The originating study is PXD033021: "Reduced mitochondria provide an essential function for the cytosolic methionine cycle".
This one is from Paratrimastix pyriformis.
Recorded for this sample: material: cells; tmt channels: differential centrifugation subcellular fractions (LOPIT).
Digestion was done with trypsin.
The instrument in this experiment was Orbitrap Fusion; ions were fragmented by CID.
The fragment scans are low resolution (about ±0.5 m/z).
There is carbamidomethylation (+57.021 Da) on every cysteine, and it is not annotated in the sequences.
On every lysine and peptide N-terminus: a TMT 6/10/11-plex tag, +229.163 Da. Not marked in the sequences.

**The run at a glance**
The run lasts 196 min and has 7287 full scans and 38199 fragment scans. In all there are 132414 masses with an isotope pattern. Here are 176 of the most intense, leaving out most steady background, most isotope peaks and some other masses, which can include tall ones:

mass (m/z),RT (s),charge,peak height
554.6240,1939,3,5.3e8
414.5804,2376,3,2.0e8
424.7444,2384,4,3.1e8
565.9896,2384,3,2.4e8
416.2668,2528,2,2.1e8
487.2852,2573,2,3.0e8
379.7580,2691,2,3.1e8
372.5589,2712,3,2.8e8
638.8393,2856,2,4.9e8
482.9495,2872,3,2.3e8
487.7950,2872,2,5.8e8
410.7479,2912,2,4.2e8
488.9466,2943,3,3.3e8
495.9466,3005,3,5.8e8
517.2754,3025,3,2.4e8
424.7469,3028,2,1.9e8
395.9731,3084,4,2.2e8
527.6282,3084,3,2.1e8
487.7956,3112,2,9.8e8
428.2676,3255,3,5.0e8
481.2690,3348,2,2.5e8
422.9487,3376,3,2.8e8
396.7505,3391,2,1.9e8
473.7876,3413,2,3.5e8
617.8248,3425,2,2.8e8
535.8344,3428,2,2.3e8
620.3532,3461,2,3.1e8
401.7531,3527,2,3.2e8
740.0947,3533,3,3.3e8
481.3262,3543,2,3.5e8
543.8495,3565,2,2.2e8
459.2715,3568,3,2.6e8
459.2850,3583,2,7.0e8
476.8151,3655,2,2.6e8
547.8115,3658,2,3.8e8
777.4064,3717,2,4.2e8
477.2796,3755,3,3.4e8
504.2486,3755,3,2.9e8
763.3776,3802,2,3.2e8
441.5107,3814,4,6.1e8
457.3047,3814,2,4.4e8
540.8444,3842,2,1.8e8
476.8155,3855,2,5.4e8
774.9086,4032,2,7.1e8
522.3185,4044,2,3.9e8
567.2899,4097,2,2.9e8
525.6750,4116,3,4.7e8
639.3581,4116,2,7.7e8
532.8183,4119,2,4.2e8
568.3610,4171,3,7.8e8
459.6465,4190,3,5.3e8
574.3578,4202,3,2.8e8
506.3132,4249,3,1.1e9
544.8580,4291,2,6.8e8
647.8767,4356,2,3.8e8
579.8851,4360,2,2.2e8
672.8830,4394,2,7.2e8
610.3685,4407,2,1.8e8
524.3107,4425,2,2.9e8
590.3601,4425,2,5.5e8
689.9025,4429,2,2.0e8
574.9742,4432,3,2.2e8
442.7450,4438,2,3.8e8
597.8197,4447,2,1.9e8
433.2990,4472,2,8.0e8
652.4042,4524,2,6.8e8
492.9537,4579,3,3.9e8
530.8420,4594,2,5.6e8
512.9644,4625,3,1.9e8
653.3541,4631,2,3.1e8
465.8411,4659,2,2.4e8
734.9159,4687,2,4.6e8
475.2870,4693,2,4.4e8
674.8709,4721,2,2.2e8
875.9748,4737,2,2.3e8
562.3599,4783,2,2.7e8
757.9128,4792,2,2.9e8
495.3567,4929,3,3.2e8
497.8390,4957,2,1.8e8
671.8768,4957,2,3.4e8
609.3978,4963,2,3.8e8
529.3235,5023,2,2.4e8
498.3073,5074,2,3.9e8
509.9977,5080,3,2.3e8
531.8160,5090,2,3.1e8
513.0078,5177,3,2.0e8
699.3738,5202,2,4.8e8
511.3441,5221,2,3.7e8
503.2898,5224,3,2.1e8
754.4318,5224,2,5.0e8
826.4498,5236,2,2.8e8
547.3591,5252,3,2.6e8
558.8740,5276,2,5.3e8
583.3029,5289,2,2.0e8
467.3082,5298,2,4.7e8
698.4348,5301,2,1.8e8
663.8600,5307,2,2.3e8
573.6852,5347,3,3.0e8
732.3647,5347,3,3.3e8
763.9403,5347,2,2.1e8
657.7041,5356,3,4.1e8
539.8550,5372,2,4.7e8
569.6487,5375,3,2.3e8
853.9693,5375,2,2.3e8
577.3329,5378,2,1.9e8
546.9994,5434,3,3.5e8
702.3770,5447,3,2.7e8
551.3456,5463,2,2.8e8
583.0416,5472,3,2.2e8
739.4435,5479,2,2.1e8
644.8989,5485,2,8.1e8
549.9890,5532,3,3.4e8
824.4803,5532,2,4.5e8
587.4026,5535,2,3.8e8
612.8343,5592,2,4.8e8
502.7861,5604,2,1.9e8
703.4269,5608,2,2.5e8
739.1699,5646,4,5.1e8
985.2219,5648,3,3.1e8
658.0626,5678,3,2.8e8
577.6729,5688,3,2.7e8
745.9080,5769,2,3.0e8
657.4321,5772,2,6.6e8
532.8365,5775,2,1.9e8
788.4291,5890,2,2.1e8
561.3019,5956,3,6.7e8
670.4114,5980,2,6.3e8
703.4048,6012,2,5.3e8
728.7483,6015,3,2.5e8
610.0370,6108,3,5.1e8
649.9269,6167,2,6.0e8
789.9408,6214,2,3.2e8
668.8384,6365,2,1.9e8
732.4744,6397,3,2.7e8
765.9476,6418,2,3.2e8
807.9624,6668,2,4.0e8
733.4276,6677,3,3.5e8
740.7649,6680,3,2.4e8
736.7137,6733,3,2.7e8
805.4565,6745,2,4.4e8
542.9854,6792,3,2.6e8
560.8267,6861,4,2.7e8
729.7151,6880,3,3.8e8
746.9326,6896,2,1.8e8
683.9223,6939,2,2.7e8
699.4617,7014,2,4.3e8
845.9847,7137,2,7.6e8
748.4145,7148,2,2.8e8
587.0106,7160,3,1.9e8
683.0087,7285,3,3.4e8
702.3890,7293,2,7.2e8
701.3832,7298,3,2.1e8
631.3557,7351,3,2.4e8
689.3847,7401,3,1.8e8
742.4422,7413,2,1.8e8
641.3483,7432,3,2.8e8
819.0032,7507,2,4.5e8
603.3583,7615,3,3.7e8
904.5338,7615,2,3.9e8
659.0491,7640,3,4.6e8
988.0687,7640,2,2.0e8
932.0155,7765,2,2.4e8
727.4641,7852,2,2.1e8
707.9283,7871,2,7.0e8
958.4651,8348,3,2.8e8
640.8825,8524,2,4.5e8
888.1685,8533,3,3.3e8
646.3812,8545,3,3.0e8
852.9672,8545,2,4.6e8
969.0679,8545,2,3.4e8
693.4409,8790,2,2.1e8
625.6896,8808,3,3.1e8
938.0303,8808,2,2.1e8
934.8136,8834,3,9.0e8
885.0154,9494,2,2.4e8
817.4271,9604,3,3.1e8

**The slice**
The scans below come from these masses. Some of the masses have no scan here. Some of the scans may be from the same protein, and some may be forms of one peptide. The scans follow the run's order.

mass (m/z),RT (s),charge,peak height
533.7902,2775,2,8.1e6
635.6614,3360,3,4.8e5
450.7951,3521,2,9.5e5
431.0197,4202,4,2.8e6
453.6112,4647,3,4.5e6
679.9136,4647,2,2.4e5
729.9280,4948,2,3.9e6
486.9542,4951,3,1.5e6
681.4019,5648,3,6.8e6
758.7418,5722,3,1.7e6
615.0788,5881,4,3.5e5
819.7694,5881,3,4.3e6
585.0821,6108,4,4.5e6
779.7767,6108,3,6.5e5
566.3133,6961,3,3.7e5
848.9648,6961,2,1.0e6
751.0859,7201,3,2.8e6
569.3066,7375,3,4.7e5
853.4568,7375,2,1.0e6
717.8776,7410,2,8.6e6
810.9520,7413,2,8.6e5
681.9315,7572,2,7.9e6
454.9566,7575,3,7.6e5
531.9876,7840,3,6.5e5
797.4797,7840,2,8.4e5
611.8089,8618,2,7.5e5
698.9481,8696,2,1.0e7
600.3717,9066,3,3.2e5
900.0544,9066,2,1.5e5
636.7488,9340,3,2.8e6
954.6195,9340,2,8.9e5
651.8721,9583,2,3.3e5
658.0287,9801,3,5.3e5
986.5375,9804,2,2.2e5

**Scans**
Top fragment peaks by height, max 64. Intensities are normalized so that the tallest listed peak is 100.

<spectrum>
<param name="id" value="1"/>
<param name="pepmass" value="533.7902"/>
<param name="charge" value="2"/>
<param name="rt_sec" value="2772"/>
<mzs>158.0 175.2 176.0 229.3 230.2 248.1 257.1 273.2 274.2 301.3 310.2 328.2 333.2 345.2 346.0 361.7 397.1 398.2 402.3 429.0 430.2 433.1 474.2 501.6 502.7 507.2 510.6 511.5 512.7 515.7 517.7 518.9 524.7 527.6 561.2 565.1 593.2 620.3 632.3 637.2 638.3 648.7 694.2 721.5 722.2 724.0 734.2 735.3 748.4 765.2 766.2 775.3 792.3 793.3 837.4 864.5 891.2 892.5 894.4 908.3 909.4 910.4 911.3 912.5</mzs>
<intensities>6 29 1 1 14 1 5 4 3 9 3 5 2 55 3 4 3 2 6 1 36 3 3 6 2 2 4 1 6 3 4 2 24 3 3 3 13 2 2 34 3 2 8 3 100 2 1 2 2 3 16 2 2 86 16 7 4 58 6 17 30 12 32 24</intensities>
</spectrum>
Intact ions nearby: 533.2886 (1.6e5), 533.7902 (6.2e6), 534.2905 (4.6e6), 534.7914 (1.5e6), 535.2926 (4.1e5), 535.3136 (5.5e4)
Assigned peaks:
| m/z | ion |
|---|---|
| 158.0 | y1-NH3 |
| 175.2 | y1 |
| 257.1 | y2-NH3 |
| 273.2 | a1 |
| 301.3 | b1 |
| 328.2 | y3-NH3 |
| 345.2 | y3 |
| 402.3 | a2 |
| 430.2 | b2 |
| 474.2 | y4 |
| 524.7 | p-H2O++ |
| 593.2 | b3 |
| 637.2 | y5 |
| 638.3 | y5 M+1 |
| 694.2 | a4 |
| 722.2 | b4 |
| 748.4 | y6-H2O |
| 766.2 | y6 |
| 775.3 | b5-H2O |
| 793.3 | b5 |
| 892.5 | b6 |
Ranked matches:
1) AEYEAVR [99%]
Protein: FAD-dependent oxidoreductase (PAPYR_1887, A0ABQ8UW21)

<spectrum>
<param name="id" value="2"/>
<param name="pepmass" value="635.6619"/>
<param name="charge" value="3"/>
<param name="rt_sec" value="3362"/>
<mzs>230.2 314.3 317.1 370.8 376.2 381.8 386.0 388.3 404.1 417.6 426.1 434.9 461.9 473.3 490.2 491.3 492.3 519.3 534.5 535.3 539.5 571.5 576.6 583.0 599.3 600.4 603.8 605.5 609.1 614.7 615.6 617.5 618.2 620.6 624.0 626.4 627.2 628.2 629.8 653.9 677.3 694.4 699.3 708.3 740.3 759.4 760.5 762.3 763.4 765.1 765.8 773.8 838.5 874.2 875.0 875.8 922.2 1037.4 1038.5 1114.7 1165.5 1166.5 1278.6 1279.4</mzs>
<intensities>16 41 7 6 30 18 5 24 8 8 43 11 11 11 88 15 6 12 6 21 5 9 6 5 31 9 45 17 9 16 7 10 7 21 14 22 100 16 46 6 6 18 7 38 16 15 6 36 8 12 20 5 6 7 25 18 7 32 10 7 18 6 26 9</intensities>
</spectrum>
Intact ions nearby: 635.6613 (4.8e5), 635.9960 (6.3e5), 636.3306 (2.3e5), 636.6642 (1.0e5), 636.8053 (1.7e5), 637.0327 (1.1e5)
Assigned peaks:
| m/z | ion |
|---|---|
| 314.3 | y3++ |
| 317.1 | b1 |
| 370.8 | y4++ |
| 376.2 | y1 |
| 381.8 | y7+++ or b5++ |
| 388.3 | b2 |
| 434.9 | y5++ |
| 461.9 | b6++ |
| 473.3 | y2-NH3 |
| 490.2 | y2 |
| 491.3 | y2 M+1 |
| 519.3 | b7++ |
| 599.3 | b4 |
| 600.4 | b4 M+1 |
| 627.2 | y3 |
| 628.2 | y3 M+1 |
| 629.8 | p-H2O+++ |
| 653.9 | y8++ |
| 699.3 | b10-H2O++ |
| 708.3 | b10++ |
| 759.4 | y10++ |
| 762.3 | b5 |
| 763.4 | b5 M+1 |
| 765.8 | b11++ |
| 1037.4 | b7 |
| 1038.5 | b7 M+1 |
| 1165.5 | b8 |
| 1166.5 | b8 M+1 |
| 1278.6 | b9 |
| 1279.4 | b9 M+1 |
Ranked matches:
1) SAPNYCDQLHNK [99%]
Protein: Serine/threonine-protein phosphatase (PAPYR_3563, A0ABQ8US54)

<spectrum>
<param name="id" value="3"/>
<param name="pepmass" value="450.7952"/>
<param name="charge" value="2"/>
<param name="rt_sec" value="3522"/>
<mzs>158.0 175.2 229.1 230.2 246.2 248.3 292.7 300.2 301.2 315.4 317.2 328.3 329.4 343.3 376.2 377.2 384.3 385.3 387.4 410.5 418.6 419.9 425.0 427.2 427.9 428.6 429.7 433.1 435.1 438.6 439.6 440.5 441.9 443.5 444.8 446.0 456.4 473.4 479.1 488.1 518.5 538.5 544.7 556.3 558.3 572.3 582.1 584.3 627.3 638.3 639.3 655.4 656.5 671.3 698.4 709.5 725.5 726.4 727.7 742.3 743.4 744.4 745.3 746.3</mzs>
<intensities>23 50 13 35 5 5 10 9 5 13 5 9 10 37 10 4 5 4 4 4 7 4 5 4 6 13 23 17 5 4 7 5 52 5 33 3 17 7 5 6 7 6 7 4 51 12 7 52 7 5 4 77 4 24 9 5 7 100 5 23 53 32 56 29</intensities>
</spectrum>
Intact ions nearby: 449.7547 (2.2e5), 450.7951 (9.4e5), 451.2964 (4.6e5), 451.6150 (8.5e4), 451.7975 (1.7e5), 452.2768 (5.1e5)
Assigned peaks:
| m/z | ion |
|---|---|
| 158.0 | y1-NH3 |
| 175.2 | y1 |
| 229.1 | y2-NH3 |
| 246.2 | y2 |
| 317.2 | y3 |
| 343.3 | b1 |
| 427.2 | y5-H2O |
| 441.9 | p-H2O++ |
| 456.4 | b2 |
| 556.3 | a4 |
| 558.3 | y6 |
| 584.3 | b4 |
| 655.4 | b5 |
| 656.5 | b5 M+1 |
| 698.4 | a6 |
| 726.4 | b6 |
Ranked matches:
1) LLGAAAR [55%]
2) ILGAAAR [10%]
Protein: Enolase superfamily member (PAPYR_2674, A0ABQ8UQX0), if the peptide is right

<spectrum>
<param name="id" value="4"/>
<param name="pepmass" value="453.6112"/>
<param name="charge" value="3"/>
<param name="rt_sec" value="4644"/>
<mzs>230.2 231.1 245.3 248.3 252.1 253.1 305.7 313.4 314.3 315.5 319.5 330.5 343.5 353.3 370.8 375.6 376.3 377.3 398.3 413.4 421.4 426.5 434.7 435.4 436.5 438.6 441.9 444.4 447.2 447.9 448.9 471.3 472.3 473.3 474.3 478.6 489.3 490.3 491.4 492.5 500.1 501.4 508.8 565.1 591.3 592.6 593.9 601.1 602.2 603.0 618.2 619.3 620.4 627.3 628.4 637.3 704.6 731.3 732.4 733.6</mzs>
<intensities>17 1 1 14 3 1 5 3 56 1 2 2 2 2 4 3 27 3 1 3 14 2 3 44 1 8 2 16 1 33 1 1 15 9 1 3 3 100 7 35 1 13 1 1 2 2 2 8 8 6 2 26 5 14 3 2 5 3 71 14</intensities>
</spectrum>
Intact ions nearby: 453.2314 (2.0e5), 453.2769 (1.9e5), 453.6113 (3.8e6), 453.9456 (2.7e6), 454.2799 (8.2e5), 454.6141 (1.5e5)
Assigned peaks:
| m/z | ion |
|---|---|
| 314.3 | y3++ |
| 370.8 | y4++ |
| 376.3 | y1 |
| 377.3 | y1 M+1 |
| 435.4 | b5++ |
| 444.4 | y5++ or a2 |
| 447.9 | p-H2O+++ |
| 472.3 | b2 |
| 490.3 | y2 |
| 491.4 | y2 M+1 |
| 492.5 | b6++ |
| 619.3 | b3 |
| 620.4 | b3 M+1 |
| 627.3 | y3 |
| 628.4 | y3 M+1 |
| 732.4 | b4 |
| 733.6 | b4 M+1 |
Ranked matches:
1) IEFLHNK [99%]
Protein: non-specific serine/threonine protein kinase (PAPYR_1119, A0ABQ8UTM3)

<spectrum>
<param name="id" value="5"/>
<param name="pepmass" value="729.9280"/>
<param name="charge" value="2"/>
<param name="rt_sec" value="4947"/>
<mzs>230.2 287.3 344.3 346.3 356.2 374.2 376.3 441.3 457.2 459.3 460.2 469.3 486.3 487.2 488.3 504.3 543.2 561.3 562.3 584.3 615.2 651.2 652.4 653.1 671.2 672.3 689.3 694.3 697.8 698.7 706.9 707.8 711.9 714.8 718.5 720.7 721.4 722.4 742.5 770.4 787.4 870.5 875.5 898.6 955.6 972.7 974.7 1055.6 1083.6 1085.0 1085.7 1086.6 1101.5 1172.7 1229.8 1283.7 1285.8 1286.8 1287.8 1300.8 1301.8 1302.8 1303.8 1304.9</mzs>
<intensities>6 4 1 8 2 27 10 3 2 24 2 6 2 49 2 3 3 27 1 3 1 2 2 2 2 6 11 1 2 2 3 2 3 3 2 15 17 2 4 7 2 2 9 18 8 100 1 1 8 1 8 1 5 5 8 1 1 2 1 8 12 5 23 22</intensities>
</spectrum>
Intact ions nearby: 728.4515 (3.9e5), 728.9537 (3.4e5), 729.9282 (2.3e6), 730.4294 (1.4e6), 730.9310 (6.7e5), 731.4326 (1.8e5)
Assigned peaks:
| m/z | ion |
|---|---|
| 287.3 | b1 |
| 346.3 | a2 |
| 374.2 | b2 |
| 376.3 | y1 |
| 459.3 | a3 |
| 469.3 | b3-H2O |
| 486.3 | y2-H2O |
| 487.2 | b3 |
| 488.3 | b3 M+1 |
| 504.3 | y2 |
| 561.3 | y3 |
| 562.3 | y3 M+1 |
| 584.3 | b4 |
| 672.3 | y4-NH3 |
| 689.3 | y4 |
| 720.7 | p-H2O++ |
| 742.5 | a5 |
| 770.4 | b5 |
| 870.5 | a6 |
| 875.5 | y5 |
| 898.6 | b6 |
| 972.7 | y6 |
| 1083.6 | b8 |
| 1085.7 | y7 |
| 1086.6 | y7 M+1 |
| 1172.7 | y8 |
Ranked matches:
1) GSLPWQGQK [99%]
Protein: non-specific serine/threonine protein kinase (PAPYR_1119, A0ABQ8UTM3)

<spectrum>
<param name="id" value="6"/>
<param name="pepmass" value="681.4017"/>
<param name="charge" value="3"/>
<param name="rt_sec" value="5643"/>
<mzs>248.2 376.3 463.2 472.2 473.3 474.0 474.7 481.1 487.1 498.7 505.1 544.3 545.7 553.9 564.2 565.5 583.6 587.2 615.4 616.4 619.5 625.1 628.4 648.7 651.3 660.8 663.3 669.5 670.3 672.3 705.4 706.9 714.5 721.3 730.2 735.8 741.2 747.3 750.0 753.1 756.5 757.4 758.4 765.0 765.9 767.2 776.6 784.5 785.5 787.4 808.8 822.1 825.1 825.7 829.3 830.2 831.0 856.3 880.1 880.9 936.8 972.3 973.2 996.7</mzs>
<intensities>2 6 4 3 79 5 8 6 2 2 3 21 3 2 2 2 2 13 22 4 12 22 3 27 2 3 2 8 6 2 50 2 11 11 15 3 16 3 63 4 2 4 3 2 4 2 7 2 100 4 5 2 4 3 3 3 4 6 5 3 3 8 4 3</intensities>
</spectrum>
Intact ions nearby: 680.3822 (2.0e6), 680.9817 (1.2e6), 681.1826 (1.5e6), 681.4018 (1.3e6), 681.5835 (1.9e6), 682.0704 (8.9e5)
Assigned peaks:
| m/z | ion |
|---|---|
| 376.3 | y1 |
| 473.3 | y2 |
| 544.3 | y3 |
| 615.4 | y4 |
| 616.4 | y4 M+1 |
| 619.5 | b11-H2O++ |
| 651.3 | y12++ |
| 705.4 | b13-H2O++ |
| 714.5 | b13++ |
| 741.2 | b14-H2O++ or b5 |
| 750.0 | b14++ |
| 785.5 | b15++ |
| 787.4 | y6 |
| 996.7 | b8 |
Ranked matches:
1) LVEVAPSASTATAAAPK [99%]
Protein: non-specific serine/threonine protein kinase (PAPYR_1119, A0ABQ8UTM3)

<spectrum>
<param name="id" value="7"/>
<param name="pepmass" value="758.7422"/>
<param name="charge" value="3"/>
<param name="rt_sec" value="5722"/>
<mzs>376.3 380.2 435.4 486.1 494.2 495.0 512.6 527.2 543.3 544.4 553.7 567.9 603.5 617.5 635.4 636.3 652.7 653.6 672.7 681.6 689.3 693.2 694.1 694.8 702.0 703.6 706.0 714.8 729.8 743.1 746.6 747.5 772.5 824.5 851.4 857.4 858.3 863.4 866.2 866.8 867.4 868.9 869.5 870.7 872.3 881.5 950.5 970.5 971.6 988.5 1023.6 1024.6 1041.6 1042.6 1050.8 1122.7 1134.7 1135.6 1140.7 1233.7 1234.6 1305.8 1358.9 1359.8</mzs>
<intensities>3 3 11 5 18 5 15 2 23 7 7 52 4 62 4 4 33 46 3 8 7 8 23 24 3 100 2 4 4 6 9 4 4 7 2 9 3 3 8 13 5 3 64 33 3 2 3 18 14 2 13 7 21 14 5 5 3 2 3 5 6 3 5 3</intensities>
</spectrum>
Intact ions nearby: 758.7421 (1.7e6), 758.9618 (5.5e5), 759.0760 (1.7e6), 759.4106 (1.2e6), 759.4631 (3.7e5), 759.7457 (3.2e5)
Assigned peaks:
| m/z | ion |
|---|---|
| 380.2 | b5++ |
| 435.4 | y8++ |
| 486.1 | y9++ |
| 494.2 | b7++ |
| 512.6 | y10-H2O++ or y10-NH3++ |
| 543.3 | y5 |
| 544.4 | y5 M+1 |
| 567.9 | b8++ |
| 617.5 | b9++ |
| 652.7 | b10++ |
| 693.2 | y13-H2O++ or y13-NH3++ |
| 694.8 | b11-H2O++ or b11-NH3++ |
| 702.0 | y13++ |
| 703.6 | b11++ |
| 772.5 | y7 |
| 851.4 | y8-H2O |
| 857.4 | b14-H2O++ |
| 866.8 | b14++ |
| 869.5 | y8 |
| 870.7 | y8 M+1 |
| 950.5 | b16++ |
| 970.5 | y9 |
| 971.6 | y9 M+1 |
| 1023.6 | y10-H2O |
| 1041.6 | y10 |
| 1042.6 | y10 M+1 |
| 1050.8 | b18++ |
| 1134.7 | b8 |
| 1135.6 | b8 M+1 |
| 1140.7 | y11 |
| 1233.7 | b9 |
Ranked matches:
1) HAGYTIDFVATPTQPASLR [99%]
Protein: DUF218 domain (PAPYR_1588, A0ABQ8URY1)

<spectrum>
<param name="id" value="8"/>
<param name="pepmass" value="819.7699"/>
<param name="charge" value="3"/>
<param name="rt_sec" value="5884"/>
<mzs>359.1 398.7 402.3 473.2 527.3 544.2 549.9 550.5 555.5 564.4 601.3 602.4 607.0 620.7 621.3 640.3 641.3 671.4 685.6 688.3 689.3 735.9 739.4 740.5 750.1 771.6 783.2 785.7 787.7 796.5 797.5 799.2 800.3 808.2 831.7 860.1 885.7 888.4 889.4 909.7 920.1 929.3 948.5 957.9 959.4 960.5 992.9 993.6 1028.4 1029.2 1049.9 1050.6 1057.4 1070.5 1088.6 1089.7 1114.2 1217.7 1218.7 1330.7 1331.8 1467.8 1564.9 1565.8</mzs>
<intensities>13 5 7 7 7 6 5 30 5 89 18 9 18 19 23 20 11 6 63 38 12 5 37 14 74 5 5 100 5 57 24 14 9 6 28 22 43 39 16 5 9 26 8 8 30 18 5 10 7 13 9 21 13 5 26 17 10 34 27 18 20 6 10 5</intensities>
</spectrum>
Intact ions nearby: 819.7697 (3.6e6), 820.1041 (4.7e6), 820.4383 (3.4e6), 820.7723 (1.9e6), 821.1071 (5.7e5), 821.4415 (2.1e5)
Assigned peaks:
| m/z | ion |
|---|---|
| 359.1 | b1 |
| 398.7 | b6++ |
| 402.3 | y4 |
| 473.2 | y5 |
| 544.2 | y6 |
| 564.4 | b9++ |
| 601.3 | y7 |
| 602.4 | y7 M+1 |
| 607.0 | y19+++ |
| 621.3 | b10++ |
| 640.3 | b4 |
| 641.3 | b4 M+1 |
| 671.4 | y8-NH3 |
| 685.6 | b11++ |
| 688.3 | y8 |
| 689.3 | y8 M+1 |
| 739.4 | b5 |
| 740.5 | b5 M+1 |
| 750.1 | b12++ |
| 783.2 | y16++ |
| 785.7 | b13++ |
| 796.5 | b6 |
| 797.5 | b6 M+1 |
| 831.7 | y17++ |
| 860.1 | y18++ |
| 885.7 | b15++ |
| 888.4 | y10 |
| 889.4 | y10 M+1 |
| 909.7 | y19++ |
| 920.1 | b16-H2O++ |
| 929.3 | b16++ |
| 948.5 | b17-H2O++ |
| 959.4 | y11 |
| 960.5 | y11 M+1 |
| 1028.4 | b19++ |
| 1049.9 | y22++ |
| 1057.4 | b20++ |
| 1070.5 | y12-H2O |
| 1088.6 | y12 |
| 1089.7 | y12 M+1 |
| 1217.7 | y13 |
| 1218.7 | y13 M+1 |
| 1330.7 | y14 |
| 1467.8 | y15 |
| 1564.9 | y16 |
| 1565.8 | y16 M+1 |
Ranked matches:
1) EPALVGPPHLEEAAESGAAGIGR [99%]
Protein: FAD-dependent oxidoreductase (PAPYR_1887, A0ABQ8UW21)

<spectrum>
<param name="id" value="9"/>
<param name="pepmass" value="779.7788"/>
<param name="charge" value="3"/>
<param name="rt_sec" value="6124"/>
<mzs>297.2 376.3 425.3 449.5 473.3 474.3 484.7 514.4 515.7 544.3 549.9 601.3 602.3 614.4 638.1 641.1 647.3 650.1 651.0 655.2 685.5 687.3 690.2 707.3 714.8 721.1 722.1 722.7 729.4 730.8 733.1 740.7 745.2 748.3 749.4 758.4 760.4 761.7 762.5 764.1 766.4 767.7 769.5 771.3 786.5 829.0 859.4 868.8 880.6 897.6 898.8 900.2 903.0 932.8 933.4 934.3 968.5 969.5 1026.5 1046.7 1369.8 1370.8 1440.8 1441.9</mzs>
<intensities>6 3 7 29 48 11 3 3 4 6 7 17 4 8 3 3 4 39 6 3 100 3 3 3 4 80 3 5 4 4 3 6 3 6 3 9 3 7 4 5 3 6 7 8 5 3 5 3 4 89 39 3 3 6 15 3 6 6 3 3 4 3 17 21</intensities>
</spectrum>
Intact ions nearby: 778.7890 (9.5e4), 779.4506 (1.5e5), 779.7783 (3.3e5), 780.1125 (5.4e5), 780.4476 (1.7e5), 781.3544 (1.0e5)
Assigned peaks:
| m/z | ion |
|---|---|
| 376.3 | y1 |
| 449.5 | y7++ |
| 473.3 | y2 |
| 474.3 | y2 M+1 |
| 544.3 | y3 |
| 601.3 | y4 |
| 602.3 | y4 M+1 |
| 614.4 | b10++ |
| 650.1 | b11++ |
| 685.5 | b12++ |
| 687.3 | b5 |
| 721.1 | b13++ |
| 729.4 | y5 |
| 758.4 | a6 |
| 786.5 | b6 |
| 897.6 | y7 or b17++ |
| 933.4 | b18++ |
| 968.5 | y8 |
| 1369.8 | b12 |
| 1370.8 | b12 M+1 |
| 1440.8 | b13 |
Ranked matches:
1) ITDGAVLQAEAAAPAQGAPK [90%]
Protein: Carbonic anhydrase (PAPYR_6985, A0ABQ8UFG6)

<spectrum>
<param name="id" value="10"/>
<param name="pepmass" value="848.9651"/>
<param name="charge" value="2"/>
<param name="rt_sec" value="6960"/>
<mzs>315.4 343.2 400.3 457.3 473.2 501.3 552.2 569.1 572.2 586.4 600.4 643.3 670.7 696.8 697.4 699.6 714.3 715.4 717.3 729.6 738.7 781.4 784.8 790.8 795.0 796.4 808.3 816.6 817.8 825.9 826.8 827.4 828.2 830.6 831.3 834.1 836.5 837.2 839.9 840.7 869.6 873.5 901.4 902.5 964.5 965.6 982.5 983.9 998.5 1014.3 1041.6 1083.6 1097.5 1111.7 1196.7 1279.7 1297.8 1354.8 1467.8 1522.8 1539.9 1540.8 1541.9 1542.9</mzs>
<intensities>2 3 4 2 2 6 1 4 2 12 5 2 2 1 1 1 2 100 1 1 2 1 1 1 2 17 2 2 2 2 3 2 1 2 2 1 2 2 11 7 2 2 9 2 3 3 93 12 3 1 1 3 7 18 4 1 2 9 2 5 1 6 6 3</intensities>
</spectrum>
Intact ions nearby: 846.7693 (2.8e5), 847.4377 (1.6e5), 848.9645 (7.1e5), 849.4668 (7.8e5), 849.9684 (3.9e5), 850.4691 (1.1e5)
Assigned peaks:
| m/z | ion |
|---|---|
| 343.2 | b1 |
| 400.3 | b2 |
| 501.3 | b3 |
| 572.2 | a4 |
| 586.4 | y5 |
| 600.4 | b4 |
| 715.4 | b5 |
| 796.4 | y7 |
| 839.9 | p-H2O++ |
| 901.4 | b6 |
| 902.5 | b6 M+1 |
| 964.5 | y8-H2O |
| 965.6 | y8-NH3 |
| 982.5 | y8 |
| 998.5 | b7 |
| 1083.6 | a8 |
| 1097.5 | y9 |
| 1111.7 | b8 |
| 1196.7 | y10 |
| 1354.8 | y12 |
| 1522.8 | b12 |
Ranked matches:
1) LGTVDWPIPANER [99%]
Protein: Serine/threonine-protein phosphatase (PAPYR_3563, A0ABQ8US54)

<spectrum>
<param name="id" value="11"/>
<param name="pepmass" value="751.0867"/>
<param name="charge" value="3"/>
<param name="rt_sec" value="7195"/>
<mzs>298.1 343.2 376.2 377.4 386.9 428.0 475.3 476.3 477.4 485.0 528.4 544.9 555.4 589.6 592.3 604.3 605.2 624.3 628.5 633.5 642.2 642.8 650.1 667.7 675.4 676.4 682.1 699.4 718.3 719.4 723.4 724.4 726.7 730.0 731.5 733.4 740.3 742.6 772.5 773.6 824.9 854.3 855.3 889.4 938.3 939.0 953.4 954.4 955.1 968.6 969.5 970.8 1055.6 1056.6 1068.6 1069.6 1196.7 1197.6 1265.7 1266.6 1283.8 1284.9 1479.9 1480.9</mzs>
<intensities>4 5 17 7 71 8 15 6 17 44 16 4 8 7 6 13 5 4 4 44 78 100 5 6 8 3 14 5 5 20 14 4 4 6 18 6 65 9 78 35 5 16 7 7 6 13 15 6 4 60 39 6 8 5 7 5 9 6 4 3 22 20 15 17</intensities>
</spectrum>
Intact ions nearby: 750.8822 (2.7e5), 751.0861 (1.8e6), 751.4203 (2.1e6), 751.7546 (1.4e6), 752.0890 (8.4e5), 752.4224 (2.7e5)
Assigned peaks:
| m/z | ion |
|---|---|
| 343.2 | b1 |
| 376.2 | y1 |
| 386.9 | y5++ |
| 475.3 | y2 |
| 476.3 | y2 M+1 |
| 477.4 | b7++ |
| 485.0 | y7++ |
| 528.4 | y8++ |
| 555.4 | b3 |
| 592.3 | y9++ |
| 604.3 | y3 |
| 605.2 | y3 M+1 |
| 624.3 | a4 |
| 633.5 | b10-H2O++ |
| 642.8 | b10++ |
| 650.1 | y10++ |
| 675.4 | y4 |
| 676.4 | y4 M+1 |
| 682.1 | b11-H2O++ |
| 699.4 | y11++ |
| 723.4 | b5 |
| 724.4 | b5 M+1 |
| 731.5 | b12-H2O++ |
| 740.3 | b12++ |
| 772.5 | y5 |
| 773.6 | y5 M+1 |
| 854.3 | b6 |
| 855.3 | b6 M+1 |
| 953.4 | b7 |
| 954.4 | b7 M+1 |
| 955.1 | y16++ |
| 968.6 | y7 |
| 969.5 | y7 M+1 |
| 1055.6 | y8 |
| 1056.6 | y8 M+1 |
| 1068.6 | b8 |
| 1069.6 | b8 M+1 |
Ranked matches:
1) LPDPAMVDQSPVPAEVK [99%]
Protein: DUF218 domain (PAPYR_1588, A0ABQ8URY1)

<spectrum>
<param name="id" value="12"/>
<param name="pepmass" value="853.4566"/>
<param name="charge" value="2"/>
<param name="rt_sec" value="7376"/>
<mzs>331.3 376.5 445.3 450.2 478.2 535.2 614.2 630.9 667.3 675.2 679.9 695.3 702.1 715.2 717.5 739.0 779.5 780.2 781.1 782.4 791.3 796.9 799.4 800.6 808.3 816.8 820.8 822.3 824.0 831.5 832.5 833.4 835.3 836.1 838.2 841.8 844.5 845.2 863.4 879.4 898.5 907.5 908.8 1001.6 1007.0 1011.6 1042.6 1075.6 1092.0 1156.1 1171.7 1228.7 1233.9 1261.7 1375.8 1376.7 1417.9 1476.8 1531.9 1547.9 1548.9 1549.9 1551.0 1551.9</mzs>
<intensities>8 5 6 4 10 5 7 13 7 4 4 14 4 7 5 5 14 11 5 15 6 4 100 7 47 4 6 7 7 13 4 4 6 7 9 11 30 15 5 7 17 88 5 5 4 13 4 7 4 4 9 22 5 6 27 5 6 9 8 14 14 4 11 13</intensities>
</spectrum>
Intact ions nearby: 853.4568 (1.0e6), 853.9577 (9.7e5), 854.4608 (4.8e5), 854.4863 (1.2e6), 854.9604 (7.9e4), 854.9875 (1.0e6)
Assigned peaks:
| m/z | ion |
|---|---|
| 331.3 | b1 |
| 445.3 | y4 |
| 450.2 | a2 |
| 478.2 | b2 |
| 535.2 | b3 |
| 614.2 | y5-NH3 |
| 667.3 | a4 |
| 695.3 | b4 |
| 782.4 | y7-NH3 |
| 799.4 | y7 |
| 808.3 | b5 |
| 844.5 | p-H2O++ |
| 879.4 | a6 |
| 898.5 | y8 |
| 907.5 | b6 |
| 1011.6 | y9 |
| 1075.6 | b8 |
| 1171.7 | y10 |
| 1228.7 | y11 |
| 1261.7 | b9 |
| 1375.8 | y12 |
| 1376.7 | y12 M+1 |
| 1417.9 | b11 |
| 1531.9 | b12 |
Ranked matches:
1) TFGCLVPAWGVNR [99%]
Protein: TLC domain (PAPYR_1922, A0ABQ8UTV7)

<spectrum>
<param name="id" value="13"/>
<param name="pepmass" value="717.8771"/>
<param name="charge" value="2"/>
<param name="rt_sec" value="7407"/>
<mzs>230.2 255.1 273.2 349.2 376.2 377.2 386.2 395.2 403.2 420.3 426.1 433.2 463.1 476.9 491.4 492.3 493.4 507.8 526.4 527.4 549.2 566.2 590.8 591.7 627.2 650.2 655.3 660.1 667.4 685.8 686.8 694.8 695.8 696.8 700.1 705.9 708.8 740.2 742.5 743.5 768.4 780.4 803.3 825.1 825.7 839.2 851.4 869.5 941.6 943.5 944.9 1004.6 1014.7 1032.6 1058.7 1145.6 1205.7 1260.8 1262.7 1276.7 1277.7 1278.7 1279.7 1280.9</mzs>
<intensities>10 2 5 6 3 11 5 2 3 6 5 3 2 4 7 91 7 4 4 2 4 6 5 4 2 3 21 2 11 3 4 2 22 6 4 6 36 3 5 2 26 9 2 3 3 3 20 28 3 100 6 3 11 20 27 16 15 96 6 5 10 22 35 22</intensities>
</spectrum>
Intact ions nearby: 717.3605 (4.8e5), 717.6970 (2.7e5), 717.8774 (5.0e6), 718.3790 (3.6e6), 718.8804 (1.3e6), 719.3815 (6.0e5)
Assigned peaks:
| m/z | ion |
|---|---|
| 273.2 | y2-NH3 |
| 349.2 | a1 |
| 377.2 | b1 |
| 386.2 | y3-NH3 |
| 403.2 | y3 |
| 492.3 | b2 |
| 493.4 | b2 M+1 |
| 549.2 | y4-NH3 |
| 566.2 | y4 |
| 650.2 | y5-NH3 |
| 655.3 | b3 |
| 667.4 | y5 |
| 708.8 | p-H2O++ |
| 768.4 | b4 |
| 780.4 | y6 |
| 851.4 | b5-H2O |
| 869.5 | b5 |
| 943.5 | y7 |
| 1004.6 | a6 |
| 1014.7 | b6-H2O |
| 1032.6 | b6 |
| 1058.7 | y8 |
| 1145.6 | b7 |
| 1260.8 | b8 |
Ranked matches:
1) FDYITYLDR [99%]
Protein: non-specific serine/threonine protein kinase (PAPYR_1119, A0ABQ8UTM3)

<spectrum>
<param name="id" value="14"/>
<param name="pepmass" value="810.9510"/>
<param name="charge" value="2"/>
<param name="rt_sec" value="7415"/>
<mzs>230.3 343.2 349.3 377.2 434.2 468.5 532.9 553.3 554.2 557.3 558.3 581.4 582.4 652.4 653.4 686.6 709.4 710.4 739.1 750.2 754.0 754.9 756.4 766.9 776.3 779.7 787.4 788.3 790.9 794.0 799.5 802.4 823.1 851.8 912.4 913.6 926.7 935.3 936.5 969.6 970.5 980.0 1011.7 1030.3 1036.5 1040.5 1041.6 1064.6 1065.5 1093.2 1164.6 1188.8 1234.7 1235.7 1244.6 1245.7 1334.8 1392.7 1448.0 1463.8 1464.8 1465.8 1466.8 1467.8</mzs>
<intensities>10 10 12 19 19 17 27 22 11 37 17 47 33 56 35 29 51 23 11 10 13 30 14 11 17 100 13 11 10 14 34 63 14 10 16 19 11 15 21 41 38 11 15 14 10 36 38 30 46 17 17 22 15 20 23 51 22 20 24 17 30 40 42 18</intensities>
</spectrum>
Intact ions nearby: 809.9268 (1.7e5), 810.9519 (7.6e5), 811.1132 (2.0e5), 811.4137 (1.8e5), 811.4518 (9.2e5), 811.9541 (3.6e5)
Assigned peaks:
| m/z | ion |
|---|---|
| 349.3 | a1 |
| 377.2 | b1 |
| 434.2 | b2 |
| 553.3 | a3 |
| 557.3 | y5 |
| 558.3 | y5 M+1 |
| 581.4 | b3 |
| 652.4 | b4 |
| 686.6 | y6 |
| 709.4 | b5 |
| 710.4 | b5 M+1 |
| 802.4 | p-H2O++ |
| 912.4 | y8 |
| 935.3 | b7 |
| 969.6 | y9 |
| 1040.5 | y10 |
| 1064.6 | b8 |
| 1234.7 | b10 |
| 1244.6 | y12 |
Ranked matches:
1) FGFAGPEEVAVLR [99%]
Protein: General stress protein FMN-binding split barrel domain-containing protein (PAPYR_4205, A0ABQ8UKS6)

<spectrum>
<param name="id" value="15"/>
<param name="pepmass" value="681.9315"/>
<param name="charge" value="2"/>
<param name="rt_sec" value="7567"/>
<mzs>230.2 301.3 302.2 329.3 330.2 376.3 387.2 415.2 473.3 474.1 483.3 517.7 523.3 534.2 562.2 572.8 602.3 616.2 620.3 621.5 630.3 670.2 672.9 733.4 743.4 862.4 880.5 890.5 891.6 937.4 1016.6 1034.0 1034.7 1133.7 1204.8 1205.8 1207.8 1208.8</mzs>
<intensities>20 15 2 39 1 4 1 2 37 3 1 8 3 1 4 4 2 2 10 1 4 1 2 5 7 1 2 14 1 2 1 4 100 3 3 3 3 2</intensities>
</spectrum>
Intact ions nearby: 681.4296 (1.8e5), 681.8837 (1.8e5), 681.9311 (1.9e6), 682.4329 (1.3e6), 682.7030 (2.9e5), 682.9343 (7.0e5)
Assigned peaks:
| m/z | ion |
|---|---|
| 301.3 | a1 |
| 329.3 | b1 |
| 376.3 | y1 |
| 473.3 | y2 |
| 474.1 | y2 M+1 |
| 517.7 | y7++ |
| 620.3 | y3 |
| 621.5 | y3 M+1 |
| 630.3 | b4 |
| 672.9 | p-H2O++ |
| 733.4 | y4 |
| 743.4 | b5 |
| 880.5 | y5 |
| 890.5 | b6 |
| 891.6 | b6 M+1 |
| 937.4 | y6 |
| 1034.7 | y7 |
Ranked matches:
1) VPGFLFPK [99%]
Protein: FAD-dependent oxidoreductase (PAPYR_1887, A0ABQ8UW21)

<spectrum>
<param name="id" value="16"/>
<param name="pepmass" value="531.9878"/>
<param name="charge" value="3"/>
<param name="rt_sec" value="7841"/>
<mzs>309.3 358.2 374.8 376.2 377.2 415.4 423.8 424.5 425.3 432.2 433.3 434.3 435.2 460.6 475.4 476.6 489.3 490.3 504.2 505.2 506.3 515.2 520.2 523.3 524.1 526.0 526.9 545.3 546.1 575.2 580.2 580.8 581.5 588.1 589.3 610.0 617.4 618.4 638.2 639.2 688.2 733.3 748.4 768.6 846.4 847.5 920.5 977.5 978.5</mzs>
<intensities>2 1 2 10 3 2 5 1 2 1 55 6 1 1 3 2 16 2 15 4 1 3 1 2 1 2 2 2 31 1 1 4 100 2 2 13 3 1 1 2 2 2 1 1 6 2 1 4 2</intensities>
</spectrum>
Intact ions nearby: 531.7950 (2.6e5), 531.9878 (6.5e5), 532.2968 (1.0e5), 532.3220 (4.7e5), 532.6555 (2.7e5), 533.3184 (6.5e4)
Assigned peaks:
| m/z | ion |
|---|---|
| 309.3 | y4++ |
| 374.8 | y5++ |
| 376.2 | y1 |
| 377.2 | y1 M+1 |
| 423.8 | b6++ |
| 433.3 | y2 |
| 434.3 | y2 M+1 |
| 489.3 | b7++ |
| 504.2 | y3 |
| 505.2 | y3 M+1 |
| 546.1 | b8++ |
| 581.5 | b9++ |
| 610.0 | b10++ |
| 617.4 | y4 |
| 618.4 | y4 M+1 |
| 733.3 | b5 |
| 846.4 | b6 |
| 847.5 | b6 M+1 |
| 977.5 | b7 |
| 978.5 | b7 M+1 |
Ranked matches:
1) TIMSAIMLAGK [99%]
Protein: G-patch domain protein (PAPYR_7847, A0ABQ8UC12)

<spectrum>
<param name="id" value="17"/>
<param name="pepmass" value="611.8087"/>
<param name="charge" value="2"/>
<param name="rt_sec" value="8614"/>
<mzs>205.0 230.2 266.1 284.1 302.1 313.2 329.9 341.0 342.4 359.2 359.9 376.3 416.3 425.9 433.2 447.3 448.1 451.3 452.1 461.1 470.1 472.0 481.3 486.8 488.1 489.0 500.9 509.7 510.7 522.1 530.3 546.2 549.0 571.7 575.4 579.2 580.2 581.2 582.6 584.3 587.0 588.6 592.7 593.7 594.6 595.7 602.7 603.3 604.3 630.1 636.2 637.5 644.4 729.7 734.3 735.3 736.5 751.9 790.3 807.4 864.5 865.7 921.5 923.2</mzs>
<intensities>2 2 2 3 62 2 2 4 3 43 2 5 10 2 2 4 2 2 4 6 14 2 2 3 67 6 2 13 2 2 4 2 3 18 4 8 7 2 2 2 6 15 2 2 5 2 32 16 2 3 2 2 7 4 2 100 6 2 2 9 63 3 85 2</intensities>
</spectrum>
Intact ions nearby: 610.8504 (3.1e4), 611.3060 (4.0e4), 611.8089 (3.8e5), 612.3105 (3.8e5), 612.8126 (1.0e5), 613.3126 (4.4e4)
Assigned peaks:
| m/z | ion |
|---|---|
| 205.0 | y1 |
| 284.1 | y2-H2O |
| 302.1 | y2 |
| 359.2 | y3 |
| 416.3 | b1 |
| 470.1 | y4-H2O |
| 488.1 | y4 |
| 489.0 | y4 M+1 |
| 579.2 | b2 |
| 602.7 | p-H2O++ |
| 636.2 | b3 |
| 644.4 | y6 |
| 735.3 | b4 |
| 736.5 | b4 M+1 |
| 807.4 | y7 |
| 864.5 | b5 |
| 921.5 | b6 |
Ranked matches:
1) WYGVEGPW [99%]
Protein: non-specific serine/threonine protein kinase (PAPYR_1119, A0ABQ8UTM3)

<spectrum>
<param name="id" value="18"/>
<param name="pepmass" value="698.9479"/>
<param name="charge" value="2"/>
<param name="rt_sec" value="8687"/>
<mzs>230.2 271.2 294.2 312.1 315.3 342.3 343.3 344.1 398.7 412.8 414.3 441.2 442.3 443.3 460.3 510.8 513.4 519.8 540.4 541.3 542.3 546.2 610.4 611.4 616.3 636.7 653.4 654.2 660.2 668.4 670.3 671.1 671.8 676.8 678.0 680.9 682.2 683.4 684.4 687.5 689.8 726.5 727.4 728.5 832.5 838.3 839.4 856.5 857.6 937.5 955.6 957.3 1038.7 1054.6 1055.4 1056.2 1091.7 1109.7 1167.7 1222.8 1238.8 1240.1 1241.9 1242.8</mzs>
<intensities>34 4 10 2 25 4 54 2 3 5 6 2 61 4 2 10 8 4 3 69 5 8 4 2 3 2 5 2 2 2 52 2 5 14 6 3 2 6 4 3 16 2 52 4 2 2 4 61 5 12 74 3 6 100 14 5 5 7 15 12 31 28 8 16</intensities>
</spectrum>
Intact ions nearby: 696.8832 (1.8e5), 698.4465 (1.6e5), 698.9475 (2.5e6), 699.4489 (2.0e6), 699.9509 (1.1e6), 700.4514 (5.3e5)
Assigned peaks:
| m/z | ion |
|---|---|
| 271.2 | y2-NH3 |
| 315.3 | a1 |
| 342.3 | y3-NH3 |
| 343.3 | b1 |
| 414.3 | a2 |
| 442.3 | b2 |
| 460.3 | y4 |
| 513.4 | a3 |
| 541.3 | b3 |
| 542.3 | b3 M+1 |
| 653.4 | y6-NH3 |
| 654.2 | y6-NH3 M+1 |
| 670.3 | y6 |
| 689.8 | p-H2O++ |
| 727.4 | b4 |
| 728.5 | b4 M+1 |
| 838.3 | y7-H2O |
| 839.4 | y7-NH3 |
| 856.5 | y7 |
| 857.6 | y7 M+1 |
| 937.5 | b6 |
| 955.6 | y8 |
| 1038.7 | b7 |
| 1054.6 | y9 |
| 1091.7 | b8-H2O |
| 1109.7 | b8 |
| 1222.8 | b9 |
Ranked matches:
1) IVVWPLTALR [99%]
Protein: TLC domain (PAPYR_1922, A0ABQ8UTV7)

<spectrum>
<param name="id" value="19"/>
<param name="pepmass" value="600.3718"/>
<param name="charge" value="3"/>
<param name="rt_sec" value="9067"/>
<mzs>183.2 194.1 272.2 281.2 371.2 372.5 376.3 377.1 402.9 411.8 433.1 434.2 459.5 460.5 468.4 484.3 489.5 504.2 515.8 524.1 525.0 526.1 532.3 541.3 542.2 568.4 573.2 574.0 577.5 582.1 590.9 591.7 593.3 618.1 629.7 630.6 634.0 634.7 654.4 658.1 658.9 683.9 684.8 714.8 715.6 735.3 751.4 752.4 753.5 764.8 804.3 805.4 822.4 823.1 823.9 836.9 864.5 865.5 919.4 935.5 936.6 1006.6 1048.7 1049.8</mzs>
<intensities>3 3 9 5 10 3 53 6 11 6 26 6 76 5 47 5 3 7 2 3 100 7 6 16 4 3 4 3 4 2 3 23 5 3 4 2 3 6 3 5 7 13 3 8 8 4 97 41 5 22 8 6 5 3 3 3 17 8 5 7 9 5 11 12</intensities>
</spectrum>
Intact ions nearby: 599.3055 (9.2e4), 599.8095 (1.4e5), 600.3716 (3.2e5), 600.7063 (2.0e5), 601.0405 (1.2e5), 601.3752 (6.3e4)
Assigned peaks:
| m/z | ion |
|---|---|
| 272.2 | y2 |
| 371.2 | y3 |
| 376.3 | y7++ |
| 433.1 | y8++ |
| 459.5 | b7-H2O++ |
| 468.4 | b7++ |
| 484.3 | y4 |
| 525.0 | b8++ |
| 541.3 | y5 |
| 542.2 | y5 M+1 |
| 568.4 | y11++ |
| 593.3 | b3 |
| 654.4 | y6 |
| 751.4 | y7 |
| 752.4 | y7 M+1 |
| 764.8 | b13++ |
| 822.4 | b6 |
| 864.5 | y8 |
| 865.5 | y8 M+1 |
| 935.5 | b7 |
| 1048.7 | b8 |
Ranked matches:
1) SLYAASILPLGLVPR [99%]
Protein: G-patch domain protein (PAPYR_7847, A0ABQ8UC12)

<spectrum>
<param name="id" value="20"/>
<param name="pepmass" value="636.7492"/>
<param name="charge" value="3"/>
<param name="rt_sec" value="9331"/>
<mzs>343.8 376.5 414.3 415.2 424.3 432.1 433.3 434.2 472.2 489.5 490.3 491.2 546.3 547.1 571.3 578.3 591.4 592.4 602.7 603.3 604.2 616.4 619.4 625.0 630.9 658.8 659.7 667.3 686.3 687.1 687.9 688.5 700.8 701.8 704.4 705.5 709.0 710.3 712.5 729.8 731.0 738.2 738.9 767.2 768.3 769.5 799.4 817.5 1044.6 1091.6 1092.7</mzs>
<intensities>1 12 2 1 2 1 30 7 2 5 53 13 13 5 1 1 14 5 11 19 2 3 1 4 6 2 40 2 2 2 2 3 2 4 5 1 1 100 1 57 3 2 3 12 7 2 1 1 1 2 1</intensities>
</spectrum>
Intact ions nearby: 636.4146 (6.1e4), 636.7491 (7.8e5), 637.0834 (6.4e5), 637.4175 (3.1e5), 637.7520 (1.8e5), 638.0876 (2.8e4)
Assigned peaks:
| m/z | ion |
|---|---|
| 424.3 | b7-H2O++ |
| 433.3 | y2 |
| 434.2 | y2 M+1 |
| 472.2 | y3-H2O |
| 490.3 | y3 |
| 491.2 | y3 M+1 |
| 546.3 | b9++ |
| 591.4 | y4 |
| 592.4 | y4 M+1 |
| 603.3 | b10++ |
| 630.9 | p-H2O+++ |
| 659.7 | b11++ |
| 704.4 | y5 |
| 705.5 | y5 M+1 |
| 710.3 | b12++ |
| 729.8 | b13-H2O++ |
| 767.2 | b14++ |
| 1091.6 | b9 |
Ranked matches:
1) AIPGVTPLLILTGGK [99%]
Protein: DUF218 domain (PAPYR_1588, A0ABQ8URY1)

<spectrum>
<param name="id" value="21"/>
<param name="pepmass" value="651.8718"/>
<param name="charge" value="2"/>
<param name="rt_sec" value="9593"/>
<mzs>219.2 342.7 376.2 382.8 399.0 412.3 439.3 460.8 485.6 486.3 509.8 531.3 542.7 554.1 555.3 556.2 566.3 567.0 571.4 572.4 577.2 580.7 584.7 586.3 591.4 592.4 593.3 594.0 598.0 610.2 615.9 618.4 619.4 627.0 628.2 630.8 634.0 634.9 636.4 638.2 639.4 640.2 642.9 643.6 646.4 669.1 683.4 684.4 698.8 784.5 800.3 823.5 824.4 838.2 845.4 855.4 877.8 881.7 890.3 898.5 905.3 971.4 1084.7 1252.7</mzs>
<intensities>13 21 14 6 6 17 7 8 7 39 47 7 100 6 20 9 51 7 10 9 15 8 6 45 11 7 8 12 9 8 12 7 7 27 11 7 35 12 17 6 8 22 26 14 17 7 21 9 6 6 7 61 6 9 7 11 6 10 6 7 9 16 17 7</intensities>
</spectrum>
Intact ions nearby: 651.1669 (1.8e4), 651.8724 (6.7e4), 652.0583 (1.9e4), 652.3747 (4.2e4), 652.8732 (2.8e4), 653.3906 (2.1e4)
Assigned peaks: no ion series assigned
Ranked matches: no peptide assigned

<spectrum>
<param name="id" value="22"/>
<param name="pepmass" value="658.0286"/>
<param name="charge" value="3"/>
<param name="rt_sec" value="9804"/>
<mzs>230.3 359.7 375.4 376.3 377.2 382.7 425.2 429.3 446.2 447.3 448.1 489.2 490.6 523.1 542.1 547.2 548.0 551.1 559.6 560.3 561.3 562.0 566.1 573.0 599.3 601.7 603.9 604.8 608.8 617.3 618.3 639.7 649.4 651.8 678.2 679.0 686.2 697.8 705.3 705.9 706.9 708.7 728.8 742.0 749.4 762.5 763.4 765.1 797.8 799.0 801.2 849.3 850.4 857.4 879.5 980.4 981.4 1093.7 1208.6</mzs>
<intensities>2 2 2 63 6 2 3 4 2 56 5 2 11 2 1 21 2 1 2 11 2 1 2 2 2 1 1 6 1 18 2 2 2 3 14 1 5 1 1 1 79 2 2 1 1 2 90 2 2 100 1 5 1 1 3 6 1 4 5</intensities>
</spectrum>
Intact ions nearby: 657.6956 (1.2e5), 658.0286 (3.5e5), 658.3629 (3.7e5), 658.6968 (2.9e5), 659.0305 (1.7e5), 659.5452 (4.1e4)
Assigned peaks:
| m/z | ion |
|---|---|
| 376.3 | y1 |
| 377.2 | y1 M+1 |
| 382.7 | y5++ |
| 429.3 | y2-H2O |
| 447.3 | y2 |
| 448.1 | y2 M+1 |
| 490.6 | b6++ |
| 547.2 | b7++ |
| 560.3 | y3 |
| 561.3 | y3 M+1 |
| 604.8 | b8++ |
| 617.3 | y4 |
| 618.3 | y4 M+1 |
| 678.2 | b9++ |
| 686.2 | b4 |
| 706.9 | b10++ |
| 763.4 | b11++ |
| 799.0 | b12++ |
| 849.3 | b5 |
| 850.4 | b5 M+1 |
| 879.5 | y6 |
| 980.4 | b6 |
| 981.4 | b6 M+1 |
| 1093.7 | b7 |
| 1208.6 | b8 |
Ranked matches:
1) DPMIYMIDFGLAK [99%]
Protein: non-specific serine/threonine protein kinase (PAPYR_1119, A0ABQ8UTM3)

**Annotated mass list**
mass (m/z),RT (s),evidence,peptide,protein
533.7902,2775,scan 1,AEYEAVR,FAD-dependent oxidoreductase (A0ABQ8UW21)
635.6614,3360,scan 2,SAPNYCDQLHNK,Serine/threonine-protein phosphatase (A0ABQ8US54)
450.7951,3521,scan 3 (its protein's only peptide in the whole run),LLGAAAR (uncertain),"Enolase superfamily member (A0ABQ8UQX0), if the peptide is right (rests on one peptide)"
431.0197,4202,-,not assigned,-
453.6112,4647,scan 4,IEFLHNK,non-specific serine/threonine protein kinase (A0ABQ8UTM3)
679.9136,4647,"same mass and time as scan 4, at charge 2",IEFLHNK,non-specific serine/threonine protein kinase (A0ABQ8UTM3)
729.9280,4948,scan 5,GSLPWQGQK,non-specific serine/threonine protein kinase (A0ABQ8UTM3)
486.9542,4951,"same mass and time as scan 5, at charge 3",GSLPWQGQK,non-specific serine/threonine protein kinase (A0ABQ8UTM3)
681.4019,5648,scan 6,LVEVAPSASTATAAAPK,non-specific serine/threonine protein kinase (A0ABQ8UTM3)
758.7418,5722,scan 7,HAGYTIDFVATPTQPASLR,DUF218 domain (A0ABQ8URY1)
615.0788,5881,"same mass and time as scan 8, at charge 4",EPALVGPPHLEEAAESGAAGIGR,FAD-dependent oxidoreductase (A0ABQ8UW21)
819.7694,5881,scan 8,EPALVGPPHLEEAAESGAAGIGR,FAD-dependent oxidoreductase (A0ABQ8UW21)
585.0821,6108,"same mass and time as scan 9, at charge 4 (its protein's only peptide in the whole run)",ITDGAVLQAEAAAPAQGAPK,Carbonic anhydrase (A0ABQ8UFG6) (rests on one peptide)
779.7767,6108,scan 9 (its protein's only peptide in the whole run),ITDGAVLQAEAAAPAQGAPK,Carbonic anhydrase (A0ABQ8UFG6) (rests on one peptide)
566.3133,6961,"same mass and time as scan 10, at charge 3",LGTVDWPIPANER,Serine/threonine-protein phosphatase (A0ABQ8US54)
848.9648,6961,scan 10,LGTVDWPIPANER,Serine/threonine-protein phosphatase (A0ABQ8US54)
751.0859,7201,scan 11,LPDPAMVDQSPVPAEVK,DUF218 domain (A0ABQ8URY1)
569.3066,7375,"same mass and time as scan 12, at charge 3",TFGCLVPAWGVNR,TLC domain (A0ABQ8UTV7)
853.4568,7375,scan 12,TFGCLVPAWGVNR,TLC domain (A0ABQ8UTV7)
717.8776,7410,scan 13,FDYITYLDR,non-specific serine/threonine protein kinase (A0ABQ8UTM3)
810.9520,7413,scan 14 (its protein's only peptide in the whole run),FGFAGPEEVAVLR,General stress protein FMN-binding split barrel domain-containing protein (A0ABQ8UKS6) (rests on one peptide)
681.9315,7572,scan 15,VPGFLFPK,FAD-dependent oxidoreductase (A0ABQ8UW21)
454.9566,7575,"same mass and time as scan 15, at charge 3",VPGFLFPK,FAD-dependent oxidoreductase (A0ABQ8UW21)
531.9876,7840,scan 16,TIMSAIMLAGK,G-patch domain protein (A0ABQ8UC12)
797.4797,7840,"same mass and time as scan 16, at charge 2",TIMSAIMLAGK,G-patch domain protein (A0ABQ8UC12)
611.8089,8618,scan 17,WYGVEGPW,non-specific serine/threonine protein kinase (A0ABQ8UTM3)
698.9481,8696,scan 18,IVVWPLTALR,TLC domain (A0ABQ8UTV7)
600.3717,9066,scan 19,SLYAASILPLGLVPR,G-patch domain protein (A0ABQ8UC12)
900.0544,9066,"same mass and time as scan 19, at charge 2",SLYAASILPLGLVPR,G-patch domain protein (A0ABQ8UC12)
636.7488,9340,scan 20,AIPGVTPLLILTGGK,DUF218 domain (A0ABQ8URY1)
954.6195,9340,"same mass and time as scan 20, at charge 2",AIPGVTPLLILTGGK,DUF218 domain (A0ABQ8URY1)
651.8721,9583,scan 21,not assigned,-
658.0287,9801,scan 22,DPMIYMIDFGLAK,non-specific serine/threonine protein kinase (A0ABQ8UTM3)
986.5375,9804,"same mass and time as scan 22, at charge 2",DPMIYMIDFGLAK,non-specific serine/threonine protein kinase (A0ABQ8UTM3)

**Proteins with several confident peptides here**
- Scans 1, 8 and 15: 3 peptides of FAD-dependent oxidoreductase (PAPYR_1887, A0ABQ8UW21). These scans cover residues 141-163, 324-331 and 340-346 of its 716 residues.
- Scans 2 and 10: 2 peptides of Serine/threonine-protein phosphatase (PAPYR_3563, A0ABQ8US54). These scans cover residues 203-215 and 497-508 of its 550 residues.
- Scans 4, 5, 6, 13, 17 and 22: 6 peptides of non-specific serine/threonine protein kinase (PAPYR_1119, A0ABQ8UTM3). These scans cover residues 103-110, 149-155, 175-187, 242-250, 755-763 and 829-845 of its 1114 residues.
- Scans 7, 11 and 20: 3 peptides of DUF218 domain (PAPYR_1588, A0ABQ8URY1). These scans cover residues 95-109, 188-206 and 551-567 of its 578 residues.
- Scans 12 and 18: 2 peptides of TLC domain (PAPYR_1922, A0ABQ8UTV7). These scans cover residues 183-205 of its 276 residues.
- Scans 16 and 19: 2 peptides of G-patch domain protein (PAPYR_7847, A0ABQ8UC12). These scans cover residues 1529-1539 and 1963-1977 of its 2407 residues.